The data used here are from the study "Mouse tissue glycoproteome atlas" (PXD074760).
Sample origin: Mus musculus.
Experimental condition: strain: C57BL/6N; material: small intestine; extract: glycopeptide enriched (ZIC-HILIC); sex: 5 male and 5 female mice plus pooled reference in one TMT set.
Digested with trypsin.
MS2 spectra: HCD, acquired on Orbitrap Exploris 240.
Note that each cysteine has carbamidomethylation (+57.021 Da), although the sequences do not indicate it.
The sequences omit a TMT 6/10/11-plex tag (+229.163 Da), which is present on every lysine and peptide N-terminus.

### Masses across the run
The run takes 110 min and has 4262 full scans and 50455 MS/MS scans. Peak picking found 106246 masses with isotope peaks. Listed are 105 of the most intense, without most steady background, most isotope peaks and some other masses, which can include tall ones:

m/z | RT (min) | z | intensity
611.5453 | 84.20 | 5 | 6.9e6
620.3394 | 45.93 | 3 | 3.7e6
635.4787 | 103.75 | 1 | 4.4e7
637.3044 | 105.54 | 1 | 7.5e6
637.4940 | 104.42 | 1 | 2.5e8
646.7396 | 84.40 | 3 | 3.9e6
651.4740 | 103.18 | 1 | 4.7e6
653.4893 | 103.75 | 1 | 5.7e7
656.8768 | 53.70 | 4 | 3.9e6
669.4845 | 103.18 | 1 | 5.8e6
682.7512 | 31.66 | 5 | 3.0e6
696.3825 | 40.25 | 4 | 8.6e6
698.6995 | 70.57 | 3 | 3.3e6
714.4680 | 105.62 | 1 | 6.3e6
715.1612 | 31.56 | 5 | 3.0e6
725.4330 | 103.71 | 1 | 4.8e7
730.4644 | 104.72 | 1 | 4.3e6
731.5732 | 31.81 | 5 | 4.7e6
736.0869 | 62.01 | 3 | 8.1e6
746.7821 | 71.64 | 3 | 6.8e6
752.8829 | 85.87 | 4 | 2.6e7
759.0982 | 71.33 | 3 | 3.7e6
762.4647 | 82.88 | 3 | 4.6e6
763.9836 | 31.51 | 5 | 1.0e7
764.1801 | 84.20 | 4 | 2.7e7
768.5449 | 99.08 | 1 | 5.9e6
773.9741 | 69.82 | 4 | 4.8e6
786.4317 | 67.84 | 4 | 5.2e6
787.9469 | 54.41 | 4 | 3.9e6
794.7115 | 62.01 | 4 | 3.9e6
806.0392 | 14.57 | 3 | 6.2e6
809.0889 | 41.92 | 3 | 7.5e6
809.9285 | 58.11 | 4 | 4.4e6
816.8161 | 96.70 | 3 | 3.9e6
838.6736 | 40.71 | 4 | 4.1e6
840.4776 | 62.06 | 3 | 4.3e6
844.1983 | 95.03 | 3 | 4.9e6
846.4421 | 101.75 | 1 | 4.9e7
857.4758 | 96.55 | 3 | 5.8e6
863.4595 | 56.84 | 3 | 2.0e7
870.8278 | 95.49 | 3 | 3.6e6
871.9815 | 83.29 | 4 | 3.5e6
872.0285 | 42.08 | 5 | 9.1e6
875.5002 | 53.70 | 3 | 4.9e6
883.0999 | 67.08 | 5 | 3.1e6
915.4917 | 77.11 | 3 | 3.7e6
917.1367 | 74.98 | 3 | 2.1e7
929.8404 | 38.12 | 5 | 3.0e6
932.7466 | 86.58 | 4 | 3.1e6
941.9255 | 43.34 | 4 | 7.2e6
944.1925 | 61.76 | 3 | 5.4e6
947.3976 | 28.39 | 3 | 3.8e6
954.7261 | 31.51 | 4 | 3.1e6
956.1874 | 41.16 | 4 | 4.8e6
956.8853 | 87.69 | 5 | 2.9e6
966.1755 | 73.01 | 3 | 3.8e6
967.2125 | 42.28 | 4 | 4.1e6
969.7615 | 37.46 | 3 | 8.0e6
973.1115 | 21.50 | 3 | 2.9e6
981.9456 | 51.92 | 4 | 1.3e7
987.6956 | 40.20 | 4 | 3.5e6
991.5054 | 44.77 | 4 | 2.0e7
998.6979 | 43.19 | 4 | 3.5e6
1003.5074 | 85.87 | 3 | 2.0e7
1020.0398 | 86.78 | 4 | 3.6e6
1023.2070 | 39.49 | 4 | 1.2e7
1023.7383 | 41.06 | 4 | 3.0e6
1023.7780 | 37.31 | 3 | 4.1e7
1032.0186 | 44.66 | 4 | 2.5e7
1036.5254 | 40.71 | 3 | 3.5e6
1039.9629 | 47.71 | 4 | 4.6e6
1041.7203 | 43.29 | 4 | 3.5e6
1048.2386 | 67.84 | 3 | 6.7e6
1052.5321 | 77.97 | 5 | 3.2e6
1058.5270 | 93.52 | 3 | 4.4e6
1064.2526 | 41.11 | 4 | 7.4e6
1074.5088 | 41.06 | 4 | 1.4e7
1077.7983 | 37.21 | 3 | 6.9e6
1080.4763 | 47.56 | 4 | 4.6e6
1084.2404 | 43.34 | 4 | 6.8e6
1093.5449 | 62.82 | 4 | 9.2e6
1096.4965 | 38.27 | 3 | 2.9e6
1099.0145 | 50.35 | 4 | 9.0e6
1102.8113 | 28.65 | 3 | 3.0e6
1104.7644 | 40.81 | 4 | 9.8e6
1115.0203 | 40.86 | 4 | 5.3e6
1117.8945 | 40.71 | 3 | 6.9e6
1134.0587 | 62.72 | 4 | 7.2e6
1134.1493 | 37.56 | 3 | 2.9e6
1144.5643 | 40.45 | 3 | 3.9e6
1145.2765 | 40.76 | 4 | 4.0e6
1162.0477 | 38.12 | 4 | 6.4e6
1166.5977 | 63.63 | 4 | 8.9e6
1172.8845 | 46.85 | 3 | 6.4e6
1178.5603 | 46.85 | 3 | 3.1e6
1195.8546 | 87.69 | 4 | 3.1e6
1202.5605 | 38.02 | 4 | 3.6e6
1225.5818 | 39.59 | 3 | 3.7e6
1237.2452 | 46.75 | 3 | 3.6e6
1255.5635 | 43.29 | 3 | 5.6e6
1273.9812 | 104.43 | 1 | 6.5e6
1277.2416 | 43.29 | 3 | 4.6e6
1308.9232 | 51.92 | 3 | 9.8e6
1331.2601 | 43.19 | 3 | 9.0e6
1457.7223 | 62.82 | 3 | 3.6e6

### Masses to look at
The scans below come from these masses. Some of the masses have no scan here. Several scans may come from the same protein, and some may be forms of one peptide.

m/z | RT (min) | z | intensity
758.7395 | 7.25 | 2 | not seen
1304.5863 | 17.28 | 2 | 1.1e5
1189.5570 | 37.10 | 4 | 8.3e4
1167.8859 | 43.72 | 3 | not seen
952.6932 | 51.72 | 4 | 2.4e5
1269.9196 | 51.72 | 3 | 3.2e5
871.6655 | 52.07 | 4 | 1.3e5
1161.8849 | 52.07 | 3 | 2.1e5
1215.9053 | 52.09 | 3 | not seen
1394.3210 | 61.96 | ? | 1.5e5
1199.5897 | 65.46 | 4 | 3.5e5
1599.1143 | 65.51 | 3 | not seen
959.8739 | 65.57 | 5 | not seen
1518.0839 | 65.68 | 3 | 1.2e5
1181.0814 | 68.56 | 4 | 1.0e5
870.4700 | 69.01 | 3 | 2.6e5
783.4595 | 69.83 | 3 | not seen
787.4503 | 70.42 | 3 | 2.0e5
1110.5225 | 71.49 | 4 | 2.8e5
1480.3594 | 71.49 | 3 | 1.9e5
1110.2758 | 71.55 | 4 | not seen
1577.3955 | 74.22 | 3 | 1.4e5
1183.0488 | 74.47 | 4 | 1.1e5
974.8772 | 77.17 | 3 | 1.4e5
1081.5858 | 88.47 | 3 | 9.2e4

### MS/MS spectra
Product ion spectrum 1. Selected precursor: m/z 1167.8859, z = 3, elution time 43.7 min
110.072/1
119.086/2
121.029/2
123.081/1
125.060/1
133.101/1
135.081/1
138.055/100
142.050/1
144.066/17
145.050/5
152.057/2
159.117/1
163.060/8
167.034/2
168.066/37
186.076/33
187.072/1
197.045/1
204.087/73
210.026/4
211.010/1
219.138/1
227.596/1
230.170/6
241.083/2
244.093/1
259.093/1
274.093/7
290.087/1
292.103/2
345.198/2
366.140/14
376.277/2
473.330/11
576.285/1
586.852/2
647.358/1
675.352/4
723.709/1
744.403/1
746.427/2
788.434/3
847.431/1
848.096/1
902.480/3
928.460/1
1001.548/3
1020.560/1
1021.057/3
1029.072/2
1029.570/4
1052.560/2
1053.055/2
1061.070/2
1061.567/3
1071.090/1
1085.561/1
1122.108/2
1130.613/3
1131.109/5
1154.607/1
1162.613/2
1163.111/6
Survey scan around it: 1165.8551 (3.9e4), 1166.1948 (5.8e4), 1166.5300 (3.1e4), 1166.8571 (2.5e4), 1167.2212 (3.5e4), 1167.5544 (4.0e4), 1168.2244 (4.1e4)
Match: DSSGVINVM(ox)LNGSEPK carrying about 1379 Da of N-glycan of unsettled composition, taking the precursor as the M+2 isotope peak (0.90)
Protein: ADP-ribosyl cyclase/cyclic ADP-ribose hydrolase 2 (Bst1, Q64277)
Peak annotations: y1 at 376.277, y2 at 473.330, y5 at 746.427, b1 at 345.198, b4 at 576.285, b5 at 675.352, b6 at 788.434, b7 at 902.480, b8 at 1001.548, a5 at 647.358, oxonium HexNAc fragment at 138.055, oxonium HexNAc fragment at 144.066, oxonium HexNAc-2H2O at 168.066, oxonium HexNAc-H2O at 186.076, oxonium HexNAc at 204.087, oxonium HexHexNAc at 366.140, Y0^2 at 1061.070, Y1^2 at 1162.613, tag ion at 230.170, Y0^2 M+1 at 1061.567, Y1^2 M+1 at 1163.111

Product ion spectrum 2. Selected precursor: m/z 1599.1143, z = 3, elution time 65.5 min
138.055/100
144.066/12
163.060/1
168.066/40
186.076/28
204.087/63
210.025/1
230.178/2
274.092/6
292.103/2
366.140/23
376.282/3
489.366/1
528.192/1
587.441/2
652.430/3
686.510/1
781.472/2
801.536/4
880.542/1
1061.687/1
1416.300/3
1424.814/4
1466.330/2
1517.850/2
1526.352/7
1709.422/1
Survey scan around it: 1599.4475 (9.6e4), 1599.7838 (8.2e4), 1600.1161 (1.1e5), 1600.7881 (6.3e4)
Match: KVDLFLNGTTEEYVEYLK carrying about 1947 Da of N-glycan of unsettled composition (0.90)
Protein: ABPA27 (Scgb1b27, Q91WB5)
Peak annotations: y1 at 376.282, y2 at 489.366, y3 at 652.430, y4 at 781.472, y5 at 880.542, b2 at 686.510, b3 at 801.536, b5 at 1061.687, oxonium HexNAc fragment at 138.055, oxonium HexNAc fragment at 144.066, oxonium HexNAc-2H2O at 168.066, oxonium HexNAc-H2O at 186.076, oxonium HexNAc at 204.087, oxonium HexHexNAc at 366.140, oxonium Hex2HexNAc at 528.192, Y0^2 at 1424.814, Y1^2 at 1526.352

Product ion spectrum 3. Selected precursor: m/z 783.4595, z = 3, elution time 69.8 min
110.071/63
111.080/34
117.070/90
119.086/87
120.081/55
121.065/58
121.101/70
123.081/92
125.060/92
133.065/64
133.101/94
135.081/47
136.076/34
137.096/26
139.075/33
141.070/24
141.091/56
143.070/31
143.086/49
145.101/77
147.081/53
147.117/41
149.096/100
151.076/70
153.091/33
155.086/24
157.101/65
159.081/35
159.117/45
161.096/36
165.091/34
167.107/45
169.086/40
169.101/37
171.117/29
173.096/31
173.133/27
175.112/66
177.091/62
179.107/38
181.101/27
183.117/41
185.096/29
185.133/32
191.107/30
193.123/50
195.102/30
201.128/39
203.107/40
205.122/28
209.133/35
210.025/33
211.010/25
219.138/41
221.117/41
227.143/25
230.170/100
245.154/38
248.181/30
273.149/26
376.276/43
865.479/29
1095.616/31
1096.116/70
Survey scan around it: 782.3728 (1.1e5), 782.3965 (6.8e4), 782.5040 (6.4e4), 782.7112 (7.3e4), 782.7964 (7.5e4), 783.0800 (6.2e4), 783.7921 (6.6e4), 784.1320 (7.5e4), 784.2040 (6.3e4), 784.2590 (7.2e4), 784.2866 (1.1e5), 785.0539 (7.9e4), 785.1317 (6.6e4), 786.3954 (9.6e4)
Match: GFGFILFKDSSSVEK (0.60)
Protein: Heterogeneous nuclear ribonucleoprotein A/B (Hnrnpab, Q99020), if the peptide is right
Peak annotations: y1 at 376.276, y6 at 865.479, immonium F at 120.081, tag ion at 230.170

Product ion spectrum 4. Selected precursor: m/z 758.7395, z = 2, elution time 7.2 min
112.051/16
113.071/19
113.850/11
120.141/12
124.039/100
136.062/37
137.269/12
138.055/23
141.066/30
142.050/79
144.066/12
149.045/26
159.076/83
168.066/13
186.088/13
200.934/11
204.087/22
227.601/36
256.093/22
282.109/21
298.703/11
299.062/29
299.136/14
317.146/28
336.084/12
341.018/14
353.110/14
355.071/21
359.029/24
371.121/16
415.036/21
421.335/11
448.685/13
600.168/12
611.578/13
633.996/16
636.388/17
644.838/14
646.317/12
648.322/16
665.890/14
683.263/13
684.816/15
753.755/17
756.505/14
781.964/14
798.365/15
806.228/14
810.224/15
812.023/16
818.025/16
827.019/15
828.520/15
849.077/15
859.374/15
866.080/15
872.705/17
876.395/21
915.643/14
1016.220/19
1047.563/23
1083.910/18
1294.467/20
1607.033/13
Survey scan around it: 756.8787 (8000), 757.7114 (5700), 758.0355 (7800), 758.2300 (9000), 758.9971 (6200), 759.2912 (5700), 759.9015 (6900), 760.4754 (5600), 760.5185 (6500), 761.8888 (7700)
Match: none found

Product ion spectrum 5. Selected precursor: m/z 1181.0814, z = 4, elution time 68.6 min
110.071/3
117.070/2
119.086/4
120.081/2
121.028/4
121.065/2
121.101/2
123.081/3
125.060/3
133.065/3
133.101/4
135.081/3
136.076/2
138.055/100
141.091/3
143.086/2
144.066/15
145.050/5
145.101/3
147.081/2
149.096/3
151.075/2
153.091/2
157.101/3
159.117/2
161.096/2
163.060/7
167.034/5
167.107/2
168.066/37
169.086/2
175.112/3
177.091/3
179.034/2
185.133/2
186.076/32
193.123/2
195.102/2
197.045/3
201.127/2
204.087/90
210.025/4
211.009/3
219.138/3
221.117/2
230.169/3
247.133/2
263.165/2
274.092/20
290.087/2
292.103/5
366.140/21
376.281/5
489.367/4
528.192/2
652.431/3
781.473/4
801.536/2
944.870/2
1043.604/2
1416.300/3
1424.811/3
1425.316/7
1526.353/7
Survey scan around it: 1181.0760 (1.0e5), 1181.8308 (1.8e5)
Match: KVDLFLNGTTEEYVEYLK with an N-glycan of about 1873 Da, composition not settled (0.90)
Protein: ABPA27 (Scgb1b27, Q91WB5)
Peak annotations: y1 at 376.281, y2 at 489.367, y3 at 652.431, y4 at 781.473, y6 at 1043.604, b3 at 801.536, oxonium HexNAc fragment at 138.055, oxonium HexNAc fragment at 144.066, oxonium HexNAc-2H2O at 168.066, oxonium HexNAc-H2O at 186.076, oxonium HexNAc at 204.087, oxonium NeuAc-H2O at 274.092, oxonium NeuAc at 292.103, oxonium HexHexNAc at 366.140, oxonium Hex2HexNAc at 528.192, Y0^2 at 1424.811, Y1^2 at 1526.353, immonium F at 120.081, immonium Y at 136.076, Y0^2 M+1 at 1425.316

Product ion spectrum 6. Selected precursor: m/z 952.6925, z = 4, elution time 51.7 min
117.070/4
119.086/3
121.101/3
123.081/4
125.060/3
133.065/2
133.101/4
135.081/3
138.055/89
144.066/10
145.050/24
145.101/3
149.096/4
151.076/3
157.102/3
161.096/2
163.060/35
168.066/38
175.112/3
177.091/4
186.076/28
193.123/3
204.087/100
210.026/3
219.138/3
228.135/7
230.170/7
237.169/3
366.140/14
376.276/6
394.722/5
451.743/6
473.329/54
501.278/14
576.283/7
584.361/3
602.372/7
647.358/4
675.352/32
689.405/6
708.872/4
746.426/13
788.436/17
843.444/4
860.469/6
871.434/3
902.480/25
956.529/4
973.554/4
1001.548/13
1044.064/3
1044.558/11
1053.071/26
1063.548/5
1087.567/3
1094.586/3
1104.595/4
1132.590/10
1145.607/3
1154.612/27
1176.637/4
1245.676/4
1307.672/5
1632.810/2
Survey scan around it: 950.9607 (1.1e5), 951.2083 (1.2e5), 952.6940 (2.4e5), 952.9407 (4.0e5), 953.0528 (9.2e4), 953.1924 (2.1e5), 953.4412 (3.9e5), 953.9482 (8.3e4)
Match: DSSGVINVMLNGSEPK, glycosylated (about 1703 Da of glycan, composition uncertain) (0.90)
Protein: ADP-ribosyl cyclase/cyclic ADP-ribose hydrolase 2 (Bst1, Q64277)
Peak annotations: y1 at 376.276, y2 at 473.329, y2^2 at 237.169, y3 at 602.372, y4 at 689.405, y5 at 746.426, y6 at 860.469, y7 at 973.554, y8 at 1104.595, b4 at 576.283, b5 at 675.352, b6 at 788.436, b7 at 902.480, b8 at 1001.548, b9 at 1132.590, b10 at 1245.676, b14 at 1632.810, y3-H2O at 584.361, y6-NH3 at 843.444, y7-NH3 at 956.529, y8-NH3 at 1087.567, a5 at 647.358, oxonium HexNAc fragment at 138.055, oxonium HexNAc fragment at 144.066, oxonium HexNAc-2H2O at 168.066, oxonium HexNAc-H2O at 186.076, oxonium HexNAc at 204.087, oxonium HexHexNAc at 366.140, Y0^2 at 1053.071, Y1^2 at 1154.612, internal IN at 228.135, tag ion at 230.170

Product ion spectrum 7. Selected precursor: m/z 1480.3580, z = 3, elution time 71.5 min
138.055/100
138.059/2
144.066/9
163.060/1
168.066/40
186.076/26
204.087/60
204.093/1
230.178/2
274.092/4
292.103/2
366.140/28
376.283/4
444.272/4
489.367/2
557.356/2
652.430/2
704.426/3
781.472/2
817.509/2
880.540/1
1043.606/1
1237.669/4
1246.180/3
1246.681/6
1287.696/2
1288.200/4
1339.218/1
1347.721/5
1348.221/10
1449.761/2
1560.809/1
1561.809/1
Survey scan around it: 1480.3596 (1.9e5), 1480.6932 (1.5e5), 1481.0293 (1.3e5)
Match: VDLFLNGTTEEYVEYLK plus an N-glycan near 1947 Da; its composition is open, taking the precursor as the M+1 isotope peak (0.90)
Protein: ABPA27 (Scgb1b27, Q91WB5)
Peak annotations: y1 at 376.283, y2 at 489.367, y3 at 652.430, y4 at 781.472, y5 at 880.540, y6 at 1043.606, y11 at 1560.809, b2 at 444.272, b3 at 557.356, b4 at 704.426, b5 at 817.509, oxonium HexNAc fragment at 138.055, oxonium HexNAc fragment at 144.066, oxonium HexNAc-2H2O at 168.066, oxonium HexNAc-H2O at 186.076, oxonium HexNAc at 204.087, oxonium HexHexNAc at 366.140, Y0^2 at 1246.180, Y1^2 at 1347.721, Y0^2 M+1 at 1246.681, Y1^2 M+1 at 1348.221, y11 M+1 at 1561.809

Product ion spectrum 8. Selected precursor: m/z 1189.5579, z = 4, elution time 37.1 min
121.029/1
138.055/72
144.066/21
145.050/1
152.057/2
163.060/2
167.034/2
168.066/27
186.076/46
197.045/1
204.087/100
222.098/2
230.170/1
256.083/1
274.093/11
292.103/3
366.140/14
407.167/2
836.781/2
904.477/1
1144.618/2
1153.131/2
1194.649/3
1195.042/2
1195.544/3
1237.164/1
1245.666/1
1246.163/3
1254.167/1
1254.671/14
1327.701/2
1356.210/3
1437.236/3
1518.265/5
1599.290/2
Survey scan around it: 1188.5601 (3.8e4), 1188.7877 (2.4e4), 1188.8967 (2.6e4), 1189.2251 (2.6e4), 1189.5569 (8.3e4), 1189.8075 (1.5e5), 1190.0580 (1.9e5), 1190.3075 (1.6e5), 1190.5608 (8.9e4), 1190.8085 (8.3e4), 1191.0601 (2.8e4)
Match: unassigned

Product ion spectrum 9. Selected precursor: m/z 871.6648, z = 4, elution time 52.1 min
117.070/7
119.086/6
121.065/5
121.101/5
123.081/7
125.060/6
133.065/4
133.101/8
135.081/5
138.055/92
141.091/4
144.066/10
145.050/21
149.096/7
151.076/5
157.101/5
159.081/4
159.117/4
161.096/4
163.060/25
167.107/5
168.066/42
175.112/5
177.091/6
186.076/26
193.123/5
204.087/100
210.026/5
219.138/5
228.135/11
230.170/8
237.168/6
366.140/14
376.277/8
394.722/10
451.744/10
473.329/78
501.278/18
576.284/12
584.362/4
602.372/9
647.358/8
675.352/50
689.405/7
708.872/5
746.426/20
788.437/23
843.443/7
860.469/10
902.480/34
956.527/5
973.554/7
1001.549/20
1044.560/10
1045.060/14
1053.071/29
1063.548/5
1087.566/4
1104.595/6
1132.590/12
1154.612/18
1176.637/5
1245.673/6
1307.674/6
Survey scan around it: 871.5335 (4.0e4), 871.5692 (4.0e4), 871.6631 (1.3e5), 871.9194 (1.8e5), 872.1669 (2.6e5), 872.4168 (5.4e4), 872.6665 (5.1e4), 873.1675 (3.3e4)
Match: DSSGVINVMLNGSEPK, glycosylated (about 1379 Da of glycan, composition uncertain) (0.90)
Protein: ADP-ribosyl cyclase/cyclic ADP-ribose hydrolase 2 (Bst1, Q64277)
Peak annotations: y1 at 376.277, y2 at 473.329, y2^2 at 237.168, y3 at 602.372, y4 at 689.405, y5 at 746.426, y6 at 860.469, y7 at 973.554, y8 at 1104.595, b4 at 576.284, b5 at 675.352, b6 at 788.437, b7 at 902.480, b8 at 1001.549, b9 at 1132.590, b10 at 1245.673, y3-H2O at 584.362, y6-NH3 at 843.443, y7-NH3 at 956.527, y8-NH3 at 1087.566, a5 at 647.358, oxonium HexNAc fragment at 138.055, oxonium HexNAc fragment at 144.066, oxonium HexNAc-2H2O at 168.066, oxonium HexNAc-H2O at 186.076, oxonium HexNAc at 204.087, oxonium HexHexNAc at 366.140, Y0^2 at 1053.071, Y1^2 at 1154.612, internal IN at 228.135, tag ion at 230.170

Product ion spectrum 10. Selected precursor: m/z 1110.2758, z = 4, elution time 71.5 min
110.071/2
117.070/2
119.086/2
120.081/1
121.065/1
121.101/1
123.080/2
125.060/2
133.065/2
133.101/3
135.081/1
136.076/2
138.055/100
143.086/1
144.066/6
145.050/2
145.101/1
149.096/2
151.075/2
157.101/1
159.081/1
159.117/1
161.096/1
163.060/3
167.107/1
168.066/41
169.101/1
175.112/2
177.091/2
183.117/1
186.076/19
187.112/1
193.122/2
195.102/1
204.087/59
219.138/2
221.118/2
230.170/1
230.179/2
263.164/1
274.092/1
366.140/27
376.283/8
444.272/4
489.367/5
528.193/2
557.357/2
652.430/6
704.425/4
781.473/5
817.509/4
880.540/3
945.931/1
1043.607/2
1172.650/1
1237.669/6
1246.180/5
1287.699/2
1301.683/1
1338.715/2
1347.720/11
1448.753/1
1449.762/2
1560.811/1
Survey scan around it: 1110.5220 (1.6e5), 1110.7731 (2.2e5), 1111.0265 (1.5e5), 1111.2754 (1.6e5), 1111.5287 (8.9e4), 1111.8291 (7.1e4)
Match: VDLFLNGTTEEYVEYLK, glycosylated (about 1947 Da of glycan, composition uncertain) (0.90)
Protein: ABPA27 (Scgb1b27, Q91WB5)
Peak annotations: y1 at 376.283, y2 at 489.367, y3 at 652.430, y4 at 781.473, y5 at 880.540, y6 at 1043.607, y7 at 1172.650, y8 at 1301.683, y11 at 1560.811, b2 at 444.272, b3 at 557.357, b4 at 704.425, b5 at 817.509, b11 at 1448.753, oxonium HexNAc fragment at 138.055, oxonium HexNAc fragment at 144.066, oxonium HexNAc-2H2O at 168.066, oxonium HexNAc-H2O at 186.076, oxonium HexNAc at 204.087, oxonium HexHexNAc at 366.140, oxonium Hex2HexNAc at 528.193, Y0^2 at 1246.180, Y1^2 at 1347.720, immonium F at 120.081, immonium Y at 136.076, tag ion at 230.170, b11 M+1 at 1449.762

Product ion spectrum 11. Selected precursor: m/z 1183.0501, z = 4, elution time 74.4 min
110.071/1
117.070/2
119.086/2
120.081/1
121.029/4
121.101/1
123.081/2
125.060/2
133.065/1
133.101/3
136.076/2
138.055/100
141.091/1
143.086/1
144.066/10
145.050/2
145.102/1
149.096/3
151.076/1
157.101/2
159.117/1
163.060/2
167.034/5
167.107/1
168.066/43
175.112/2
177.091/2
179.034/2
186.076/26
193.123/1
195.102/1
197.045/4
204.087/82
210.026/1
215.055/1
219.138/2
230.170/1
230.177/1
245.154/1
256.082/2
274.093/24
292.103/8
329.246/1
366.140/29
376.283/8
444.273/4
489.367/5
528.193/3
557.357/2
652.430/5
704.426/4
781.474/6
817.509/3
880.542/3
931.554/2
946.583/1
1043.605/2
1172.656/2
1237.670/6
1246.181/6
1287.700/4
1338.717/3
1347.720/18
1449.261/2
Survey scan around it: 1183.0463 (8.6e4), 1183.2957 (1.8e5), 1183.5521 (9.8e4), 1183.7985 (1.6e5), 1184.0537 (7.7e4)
Match: VDLFLNGTTEEYVEYLK plus an N-glycan near 2238 Da; its composition is open (0.90)
Protein: ABPA27 (Scgb1b27, Q91WB5)
Peak annotations: y1 at 376.283, y2 at 489.367, y3 at 652.430, y4 at 781.474, y5 at 880.542, y6 at 1043.605, y7 at 1172.656, b2 at 444.273, b3 at 557.357, b4 at 704.426, b5 at 817.509, b6 at 931.554, oxonium HexNAc fragment at 138.055, oxonium HexNAc fragment at 144.066, oxonium HexNAc-2H2O at 168.066, oxonium HexNAc-H2O at 186.076, oxonium HexNAc at 204.087, oxonium NeuAc-H2O at 274.093, oxonium NeuAc at 292.103, oxonium HexHexNAc at 366.140, oxonium Hex2HexNAc at 528.193, Y0^2 at 1246.181, Y1^2 at 1347.720, Y2^2 at 1449.261, immonium F at 120.081, immonium Y at 136.076

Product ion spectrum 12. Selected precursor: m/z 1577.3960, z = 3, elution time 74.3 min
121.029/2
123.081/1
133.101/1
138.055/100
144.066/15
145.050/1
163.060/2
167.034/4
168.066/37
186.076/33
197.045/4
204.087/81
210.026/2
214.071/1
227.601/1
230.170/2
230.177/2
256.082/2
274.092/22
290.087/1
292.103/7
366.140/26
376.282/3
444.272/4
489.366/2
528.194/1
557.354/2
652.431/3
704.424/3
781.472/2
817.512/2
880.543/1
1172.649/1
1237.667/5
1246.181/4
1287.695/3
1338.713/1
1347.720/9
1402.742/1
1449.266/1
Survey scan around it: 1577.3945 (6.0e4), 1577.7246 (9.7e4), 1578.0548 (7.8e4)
Match: VDLFLNGTTEEYVEYLK plus an N-glycan near 2239 Da; its composition is open (0.90)
Protein: ABPA27 (Scgb1b27, Q91WB5)
Peak annotations: y1 at 376.282, y2 at 489.366, y3 at 652.431, y4 at 781.472, y5 at 880.543, y7 at 1172.649, y9 at 1402.742, b2 at 444.272, b3 at 557.354, b4 at 704.424, b5 at 817.512, oxonium HexNAc fragment at 138.055, oxonium HexNAc fragment at 144.066, oxonium HexNAc-2H2O at 168.066, oxonium HexNAc-H2O at 186.076, oxonium HexNAc at 204.087, oxonium HexHexNAc at 366.140, oxonium Hex2HexNAc at 528.194, Y0^2 at 1246.181, Y1^2 at 1347.720, Y2^2 at 1449.266

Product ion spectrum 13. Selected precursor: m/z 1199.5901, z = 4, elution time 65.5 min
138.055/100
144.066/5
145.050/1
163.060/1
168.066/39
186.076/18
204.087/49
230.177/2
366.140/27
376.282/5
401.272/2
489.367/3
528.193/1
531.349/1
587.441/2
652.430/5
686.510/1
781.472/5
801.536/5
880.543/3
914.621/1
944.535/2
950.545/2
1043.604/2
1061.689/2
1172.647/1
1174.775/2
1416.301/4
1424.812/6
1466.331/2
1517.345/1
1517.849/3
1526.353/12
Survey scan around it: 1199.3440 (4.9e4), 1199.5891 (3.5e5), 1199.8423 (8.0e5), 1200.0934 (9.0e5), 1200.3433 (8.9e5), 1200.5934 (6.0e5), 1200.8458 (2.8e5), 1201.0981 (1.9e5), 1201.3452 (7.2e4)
Match: KVDLFLNGTTEEYVEYLK, glycosylated (about 1947 Da of glycan, composition uncertain) (0.90)
Protein: ABPA27 (Scgb1b27, Q91WB5)
Peak annotations: y1 at 376.282, y2 at 489.367, y3 at 652.430, y4 at 781.472, y5 at 880.543, y6 at 1043.604, y7 at 1172.647, b2 at 686.510, b3 at 801.536, b3^2 at 401.272, b4 at 914.621, b5 at 1061.689, b5^2 at 531.349, b6 at 1174.775, oxonium HexNAc fragment at 138.055, oxonium HexNAc fragment at 144.066, oxonium HexNAc-2H2O at 168.066, oxonium HexNAc-H2O at 186.076, oxonium HexNAc at 204.087, oxonium HexHexNAc at 366.140, oxonium Hex2HexNAc at 528.193, Y0^2 at 1424.812, Y1^2 at 1526.353

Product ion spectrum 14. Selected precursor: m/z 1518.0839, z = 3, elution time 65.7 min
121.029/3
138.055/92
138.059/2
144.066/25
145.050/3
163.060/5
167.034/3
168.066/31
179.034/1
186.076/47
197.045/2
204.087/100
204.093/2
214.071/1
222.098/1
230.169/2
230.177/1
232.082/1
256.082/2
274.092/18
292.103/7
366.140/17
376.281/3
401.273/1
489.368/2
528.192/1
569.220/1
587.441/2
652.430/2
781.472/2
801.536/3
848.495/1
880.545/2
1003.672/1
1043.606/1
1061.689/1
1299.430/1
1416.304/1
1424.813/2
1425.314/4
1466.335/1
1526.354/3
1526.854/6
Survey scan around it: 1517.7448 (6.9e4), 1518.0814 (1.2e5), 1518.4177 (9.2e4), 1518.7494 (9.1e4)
Match: KVDLFLNGTTEEYVEYLK with an N-glycan of about 1703 Da, composition not settled, taking the precursor as the M+1 isotope peak (0.90)
Protein: ABPA27 (Scgb1b27, Q91WB5)
Peak annotations: y1 at 376.281, y2 at 489.368, y3 at 652.430, y4 at 781.472, y5 at 880.545, y6 at 1043.606, b3 at 801.536, b3^2 at 401.273, b5 at 1061.689, oxonium HexNAc fragment at 138.055, oxonium HexNAc fragment at 144.066, oxonium HexNAc-2H2O at 168.066, oxonium HexNAc-H2O at 186.076, oxonium HexNAc at 204.087, oxonium HexHexNAc at 366.140, oxonium Hex2HexNAc at 528.192, Y0^2 at 1424.813, Y1^2 at 1526.354, Y0^2 M+1 at 1425.314, Y1^2 M+1 at 1526.854

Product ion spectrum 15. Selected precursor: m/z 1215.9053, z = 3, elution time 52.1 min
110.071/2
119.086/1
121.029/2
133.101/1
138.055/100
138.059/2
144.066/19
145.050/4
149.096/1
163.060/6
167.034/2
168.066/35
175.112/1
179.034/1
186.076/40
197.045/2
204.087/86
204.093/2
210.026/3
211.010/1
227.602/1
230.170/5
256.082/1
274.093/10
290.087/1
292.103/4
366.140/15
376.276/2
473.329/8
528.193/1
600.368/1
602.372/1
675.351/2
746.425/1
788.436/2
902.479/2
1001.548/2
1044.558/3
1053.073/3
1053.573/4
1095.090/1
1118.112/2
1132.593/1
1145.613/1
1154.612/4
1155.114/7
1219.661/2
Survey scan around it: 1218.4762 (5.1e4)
Match: DSSGVINVMLNGSEPK with an N-glycan of about 1541 Da, composition not settled (0.90)
Protein: ADP-ribosyl cyclase/cyclic ADP-ribose hydrolase 2 (Bst1, Q64277)
Peak annotations: y1 at 376.276, y2 at 473.329, y3 at 602.372, y5 at 746.425, b5 at 675.351, b6 at 788.436, b7 at 902.479, b8 at 1001.548, b9 at 1132.593, oxonium HexNAc fragment at 138.055, oxonium HexNAc fragment at 144.066, oxonium HexNAc-2H2O at 168.066, oxonium HexNAc-H2O at 186.076, oxonium HexNAc at 204.087, oxonium HexHexNAc at 366.140, oxonium Hex2HexNAc at 528.193, Y0^2 at 1053.073, Y1^2 at 1154.612, tag ion at 230.170, Y0^2 M+1 at 1053.573, Y1^2 M+1 at 1155.114

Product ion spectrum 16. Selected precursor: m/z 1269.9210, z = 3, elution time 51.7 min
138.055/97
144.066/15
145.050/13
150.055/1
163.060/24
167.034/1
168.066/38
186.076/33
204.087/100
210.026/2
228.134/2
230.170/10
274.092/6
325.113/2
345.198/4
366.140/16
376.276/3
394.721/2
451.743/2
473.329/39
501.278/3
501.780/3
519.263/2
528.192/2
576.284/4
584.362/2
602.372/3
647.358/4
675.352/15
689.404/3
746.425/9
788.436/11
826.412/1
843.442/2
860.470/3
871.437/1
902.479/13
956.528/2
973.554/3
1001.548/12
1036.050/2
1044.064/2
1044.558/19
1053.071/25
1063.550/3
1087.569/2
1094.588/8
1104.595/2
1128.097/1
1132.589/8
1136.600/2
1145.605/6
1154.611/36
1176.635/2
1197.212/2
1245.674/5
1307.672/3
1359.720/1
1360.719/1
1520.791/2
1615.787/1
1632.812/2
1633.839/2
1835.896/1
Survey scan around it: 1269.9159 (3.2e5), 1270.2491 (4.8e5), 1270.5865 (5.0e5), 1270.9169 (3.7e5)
Match: DSSGVINVMLNGSEPK carrying about 1703 Da of N-glycan of unsettled composition (0.90)
Protein: ADP-ribosyl cyclase/cyclic ADP-ribose hydrolase 2 (Bst1, Q64277)
Peak annotations: y1 at 376.276, y2 at 473.329, y3 at 602.372, y4 at 689.404, y5 at 746.425, y6 at 860.470, y7 at 973.554, y8 at 1104.595, b1 at 345.198, b3 at 519.263, b4 at 576.284, b5 at 675.352, b6 at 788.436, b7 at 902.479, b8 at 1001.548, b9 at 1132.589, b10 at 1245.674, b11 at 1359.720, b14 at 1632.812, y3-H2O at 584.362, y6-NH3 at 843.442, y7-NH3 at 956.528, y8-NH3 at 1087.569, b14-NH3 at 1615.787, a5 at 647.358, oxonium HexNAc fragment at 138.055, oxonium HexNAc fragment at 144.066, oxonium HexNAc-2H2O at 168.066, oxonium HexNAc-H2O at 186.076, oxonium HexNAc at 204.087, oxonium HexHexNAc at 366.140, oxonium Hex2HexNAc at 528.192, Y0^2 at 1053.071, Y1^2 at 1154.611, internal IN at 228.134, tag ion at 230.170, b11 M+1 at 1360.719

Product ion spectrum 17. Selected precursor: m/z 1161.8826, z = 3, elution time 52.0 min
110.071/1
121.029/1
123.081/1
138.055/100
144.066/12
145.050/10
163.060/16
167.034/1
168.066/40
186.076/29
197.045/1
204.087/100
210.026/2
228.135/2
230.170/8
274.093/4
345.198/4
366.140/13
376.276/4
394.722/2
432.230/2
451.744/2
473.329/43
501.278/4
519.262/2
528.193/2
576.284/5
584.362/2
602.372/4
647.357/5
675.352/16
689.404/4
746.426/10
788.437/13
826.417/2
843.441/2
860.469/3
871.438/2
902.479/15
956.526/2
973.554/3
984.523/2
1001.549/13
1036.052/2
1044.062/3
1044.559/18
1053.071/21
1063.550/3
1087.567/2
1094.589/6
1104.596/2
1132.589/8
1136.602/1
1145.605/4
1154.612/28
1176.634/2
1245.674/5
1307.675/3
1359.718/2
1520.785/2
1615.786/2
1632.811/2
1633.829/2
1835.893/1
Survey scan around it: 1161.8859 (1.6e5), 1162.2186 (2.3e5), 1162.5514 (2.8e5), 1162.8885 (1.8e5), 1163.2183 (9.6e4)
Match: DSSGVINVMLNGSEPK carrying about 1379 Da of N-glycan of unsettled composition (0.90)
Protein: ADP-ribosyl cyclase/cyclic ADP-ribose hydrolase 2 (Bst1, Q64277)
Peak annotations: y1 at 376.276, y2 at 473.329, y3 at 602.372, y4 at 689.404, y5 at 746.426, y6 at 860.469, y7 at 973.554, y8 at 1104.596, b1 at 345.198, b2 at 432.230, b3 at 519.262, b4 at 576.284, b5 at 675.352, b6 at 788.437, b7 at 902.479, b8 at 1001.549, b9 at 1132.589, b10 at 1245.674, b11 at 1359.718, b14 at 1632.811, y3-H2O at 584.362, y6-NH3 at 843.441, y7-NH3 at 956.526, y8-NH3 at 1087.567, b8-NH3 at 984.523, b14-NH3 at 1615.786, a5 at 647.357, oxonium HexNAc fragment at 138.055, oxonium HexNAc fragment at 144.066, oxonium HexNAc-2H2O at 168.066, oxonium HexNAc-H2O at 186.076, oxonium HexNAc at 204.087, oxonium HexHexNAc at 366.140, oxonium Hex2HexNAc at 528.193, Y0^2 at 1053.071, Y1^2 at 1154.612, internal IN at 228.135, tag ion at 230.170

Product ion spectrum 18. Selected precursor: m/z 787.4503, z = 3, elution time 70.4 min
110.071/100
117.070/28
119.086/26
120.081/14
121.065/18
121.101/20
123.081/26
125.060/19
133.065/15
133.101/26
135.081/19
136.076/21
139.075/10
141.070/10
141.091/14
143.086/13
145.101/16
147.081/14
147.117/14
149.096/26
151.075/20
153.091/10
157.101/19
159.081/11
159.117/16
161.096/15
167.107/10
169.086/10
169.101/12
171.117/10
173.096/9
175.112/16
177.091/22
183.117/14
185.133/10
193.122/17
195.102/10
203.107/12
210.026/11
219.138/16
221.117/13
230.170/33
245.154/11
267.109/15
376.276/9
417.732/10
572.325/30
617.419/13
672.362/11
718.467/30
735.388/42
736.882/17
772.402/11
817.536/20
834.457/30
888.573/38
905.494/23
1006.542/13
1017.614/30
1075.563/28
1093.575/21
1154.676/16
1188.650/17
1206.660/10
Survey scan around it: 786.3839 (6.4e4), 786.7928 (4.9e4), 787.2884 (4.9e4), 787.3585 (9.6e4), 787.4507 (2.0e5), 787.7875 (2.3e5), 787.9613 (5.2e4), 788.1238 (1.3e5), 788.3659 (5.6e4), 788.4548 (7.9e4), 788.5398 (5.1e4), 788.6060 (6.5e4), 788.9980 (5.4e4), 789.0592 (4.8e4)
Match: NLDYVATSIHEAVTKIQ (0.99)
Protein: Aspartate aminotransferase, cytoplasmic (Got1, P05201)
Peak annotations: y3 at 617.419, y4 at 718.467, y5 at 817.536, y6 at 888.573, y7 at 1017.614, y8 at 1154.676, b3 at 572.325, b4 at 735.388, b5 at 834.457, b6 at 905.494, b7 at 1006.542, b8 at 1093.575, b9 at 1206.660, b10^2 at 672.362, b11^2 at 736.882, b12^2 at 772.402, b8-H2O at 1075.563, b9-H2O at 1188.650, internal HE at 267.109, immonium H at 110.071, immonium Y at 136.076, tag ion at 230.170

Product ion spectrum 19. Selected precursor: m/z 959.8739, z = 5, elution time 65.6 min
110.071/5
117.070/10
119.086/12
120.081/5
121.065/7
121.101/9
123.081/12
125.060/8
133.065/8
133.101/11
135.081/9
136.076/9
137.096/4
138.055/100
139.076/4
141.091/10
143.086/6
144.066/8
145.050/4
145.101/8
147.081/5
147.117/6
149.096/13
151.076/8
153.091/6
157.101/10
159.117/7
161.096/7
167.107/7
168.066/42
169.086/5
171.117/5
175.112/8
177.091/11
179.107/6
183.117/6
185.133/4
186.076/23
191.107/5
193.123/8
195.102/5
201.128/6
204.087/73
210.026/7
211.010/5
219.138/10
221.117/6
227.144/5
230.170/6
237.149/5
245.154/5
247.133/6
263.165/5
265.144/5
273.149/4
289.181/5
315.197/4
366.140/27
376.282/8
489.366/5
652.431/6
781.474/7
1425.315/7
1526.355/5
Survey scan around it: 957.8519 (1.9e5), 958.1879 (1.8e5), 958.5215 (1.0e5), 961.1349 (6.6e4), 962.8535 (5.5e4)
Match: none found

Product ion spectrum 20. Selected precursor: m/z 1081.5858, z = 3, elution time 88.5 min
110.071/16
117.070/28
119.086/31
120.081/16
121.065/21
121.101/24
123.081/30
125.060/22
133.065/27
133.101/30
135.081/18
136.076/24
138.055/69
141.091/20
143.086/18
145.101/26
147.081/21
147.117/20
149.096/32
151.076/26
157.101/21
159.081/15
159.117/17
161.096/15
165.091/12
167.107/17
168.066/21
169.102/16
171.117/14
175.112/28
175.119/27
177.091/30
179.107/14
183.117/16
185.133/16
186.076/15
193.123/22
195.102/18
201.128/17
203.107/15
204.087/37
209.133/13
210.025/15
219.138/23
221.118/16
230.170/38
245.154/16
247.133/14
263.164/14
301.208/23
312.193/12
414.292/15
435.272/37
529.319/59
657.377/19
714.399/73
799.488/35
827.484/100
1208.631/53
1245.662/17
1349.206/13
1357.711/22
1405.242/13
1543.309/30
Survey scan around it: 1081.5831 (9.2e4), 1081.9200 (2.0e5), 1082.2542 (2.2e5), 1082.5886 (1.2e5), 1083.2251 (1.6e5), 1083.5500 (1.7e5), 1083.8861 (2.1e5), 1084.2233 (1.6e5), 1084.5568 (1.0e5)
Match: ALDQGIPITSASYYATVSLEQVRDIFR (0.90)
Protein: Queuosine 5'-phosphate N-glycosylase/hydrolase (QNG1, G3X8U3)
Peak annotations: y1 at 175.119, y3 at 435.272, y21^2 at 1208.631, y24^2 at 1357.711, b1 at 301.208, b2 at 414.292, b3 at 529.319, b4 at 657.377, b5 at 714.399, b6 at 827.484, y10-NH3 at 1245.662, y24-NH3^2 at 1349.206, a6 at 799.488, internal PIT at 312.193, immonium F at 120.081, immonium Y at 136.076, tag ion at 230.170

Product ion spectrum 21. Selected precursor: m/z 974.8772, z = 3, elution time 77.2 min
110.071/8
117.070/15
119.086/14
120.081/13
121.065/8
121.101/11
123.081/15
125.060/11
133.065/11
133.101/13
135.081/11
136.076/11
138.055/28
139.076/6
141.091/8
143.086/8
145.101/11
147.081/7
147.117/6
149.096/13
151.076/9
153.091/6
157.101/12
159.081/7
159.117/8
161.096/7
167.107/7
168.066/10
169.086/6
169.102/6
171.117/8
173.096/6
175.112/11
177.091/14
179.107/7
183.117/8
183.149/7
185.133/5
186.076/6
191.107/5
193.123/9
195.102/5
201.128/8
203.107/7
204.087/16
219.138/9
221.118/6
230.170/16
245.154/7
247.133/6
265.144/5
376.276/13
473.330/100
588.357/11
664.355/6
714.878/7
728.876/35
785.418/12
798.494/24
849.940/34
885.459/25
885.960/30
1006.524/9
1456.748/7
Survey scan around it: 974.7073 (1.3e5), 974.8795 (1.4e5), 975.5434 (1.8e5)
Match: IREYFGQFGEIEAIELPIDPK (0.99)
Protein: Heterogeneous nuclear ribonucleoprotein A/B (Hnrnpab, Q99020)
Peak annotations: y1 at 376.276, y2 at 473.330, y3 at 588.357, y5 at 798.494, b9^2 at 664.355, b10 at 1456.748, b10^2 at 728.876, b11^2 at 785.418, b12^2 at 849.940, b13^2 at 885.459, b15^2 at 1006.524, immonium F at 120.081, immonium Y at 136.076, tag ion at 230.170, b13^2 M+1 at 885.960

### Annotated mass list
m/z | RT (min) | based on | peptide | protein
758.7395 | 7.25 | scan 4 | unknown | -
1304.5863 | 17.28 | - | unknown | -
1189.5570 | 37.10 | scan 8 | unknown | -
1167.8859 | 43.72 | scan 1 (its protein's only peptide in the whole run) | DSSGVINVM(ox)LNGSEPK carrying about 1379 Da of N-glycan of unsettled composition, taking the precursor as the M+2 isotope peak | Bst1 (rests on one peptide)
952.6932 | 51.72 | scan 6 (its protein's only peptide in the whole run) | DSSGVINVMLNGSEPK with an N-glycan of about 1703 Da, composition not settled | Bst1 (rests on one peptide)
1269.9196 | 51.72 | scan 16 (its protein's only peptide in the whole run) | DSSGVINVMLNGSEPK with an N-glycan of about 1703 Da, composition not settled | Bst1 (rests on one peptide)
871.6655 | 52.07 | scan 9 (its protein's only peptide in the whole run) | DSSGVINVMLNGSEPK carrying about 1379 Da of N-glycan of unsettled composition | Bst1 (rests on one peptide)
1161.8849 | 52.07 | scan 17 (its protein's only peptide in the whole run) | DSSGVINVMLNGSEPK plus an N-glycan near 1379 Da; its composition is open | Bst1 (rests on one peptide)
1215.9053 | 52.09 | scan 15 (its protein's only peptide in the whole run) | DSSGVINVMLNGSEPK, glycosylated (about 1541 Da of glycan, composition uncertain) | Bst1 (rests on one peptide)
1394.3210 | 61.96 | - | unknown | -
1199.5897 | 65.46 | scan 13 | KVDLFLNGTTEEYVEYLK carrying about 1947 Da of N-glycan of unsettled composition | Scgb1b27
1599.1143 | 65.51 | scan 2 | KVDLFLNGTTEEYVEYLK, glycosylated (about 1947 Da of glycan, composition uncertain) | Scgb1b27
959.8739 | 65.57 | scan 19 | unknown | -
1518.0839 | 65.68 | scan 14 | KVDLFLNGTTEEYVEYLK with an N-glycan of about 1703 Da, composition not settled, taking the precursor as the M+1 isotope peak | Scgb1b27
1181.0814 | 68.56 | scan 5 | KVDLFLNGTTEEYVEYLK with an N-glycan of about 1873 Da, composition not settled | Scgb1b27
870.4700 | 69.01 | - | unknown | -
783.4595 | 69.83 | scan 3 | GFGFILFKDSSSVEK (uncertain) | Hnrnpab, if the peptide is right
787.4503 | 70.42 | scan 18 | NLDYVATSIHEAVTKIQ | Got1
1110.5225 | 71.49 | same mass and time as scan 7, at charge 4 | VDLFLNGTTEEYVEYLK with an N-glycan of about 1947 Da, composition not settled, taking the precursor as the M+1 isotope peak | Scgb1b27
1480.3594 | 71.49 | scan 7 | VDLFLNGTTEEYVEYLK, glycosylated (about 1947 Da of glycan, composition uncertain), taking the precursor as the M+1 isotope peak | Scgb1b27
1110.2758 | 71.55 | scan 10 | VDLFLNGTTEEYVEYLK carrying about 1947 Da of N-glycan of unsettled composition | Scgb1b27
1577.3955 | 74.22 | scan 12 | VDLFLNGTTEEYVEYLK plus an N-glycan near 2239 Da; its composition is open | Scgb1b27
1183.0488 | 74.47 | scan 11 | VDLFLNGTTEEYVEYLK with an N-glycan of about 2238 Da, composition not settled | Scgb1b27
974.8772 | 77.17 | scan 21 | IREYFGQFGEIEAIELPIDPK | Hnrnpab
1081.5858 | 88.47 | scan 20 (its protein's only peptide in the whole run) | ALDQGIPITSASYYATVSLEQVRDIFR | QNG1 (rests on one peptide)

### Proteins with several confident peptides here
- Scans 2, 5, 7, 10, 11, 12, 13 and 14: 2 peptides of ABPA27 (Scgb1b27, Q91WB5). These scans cover residues 31-48 of its 92 residues.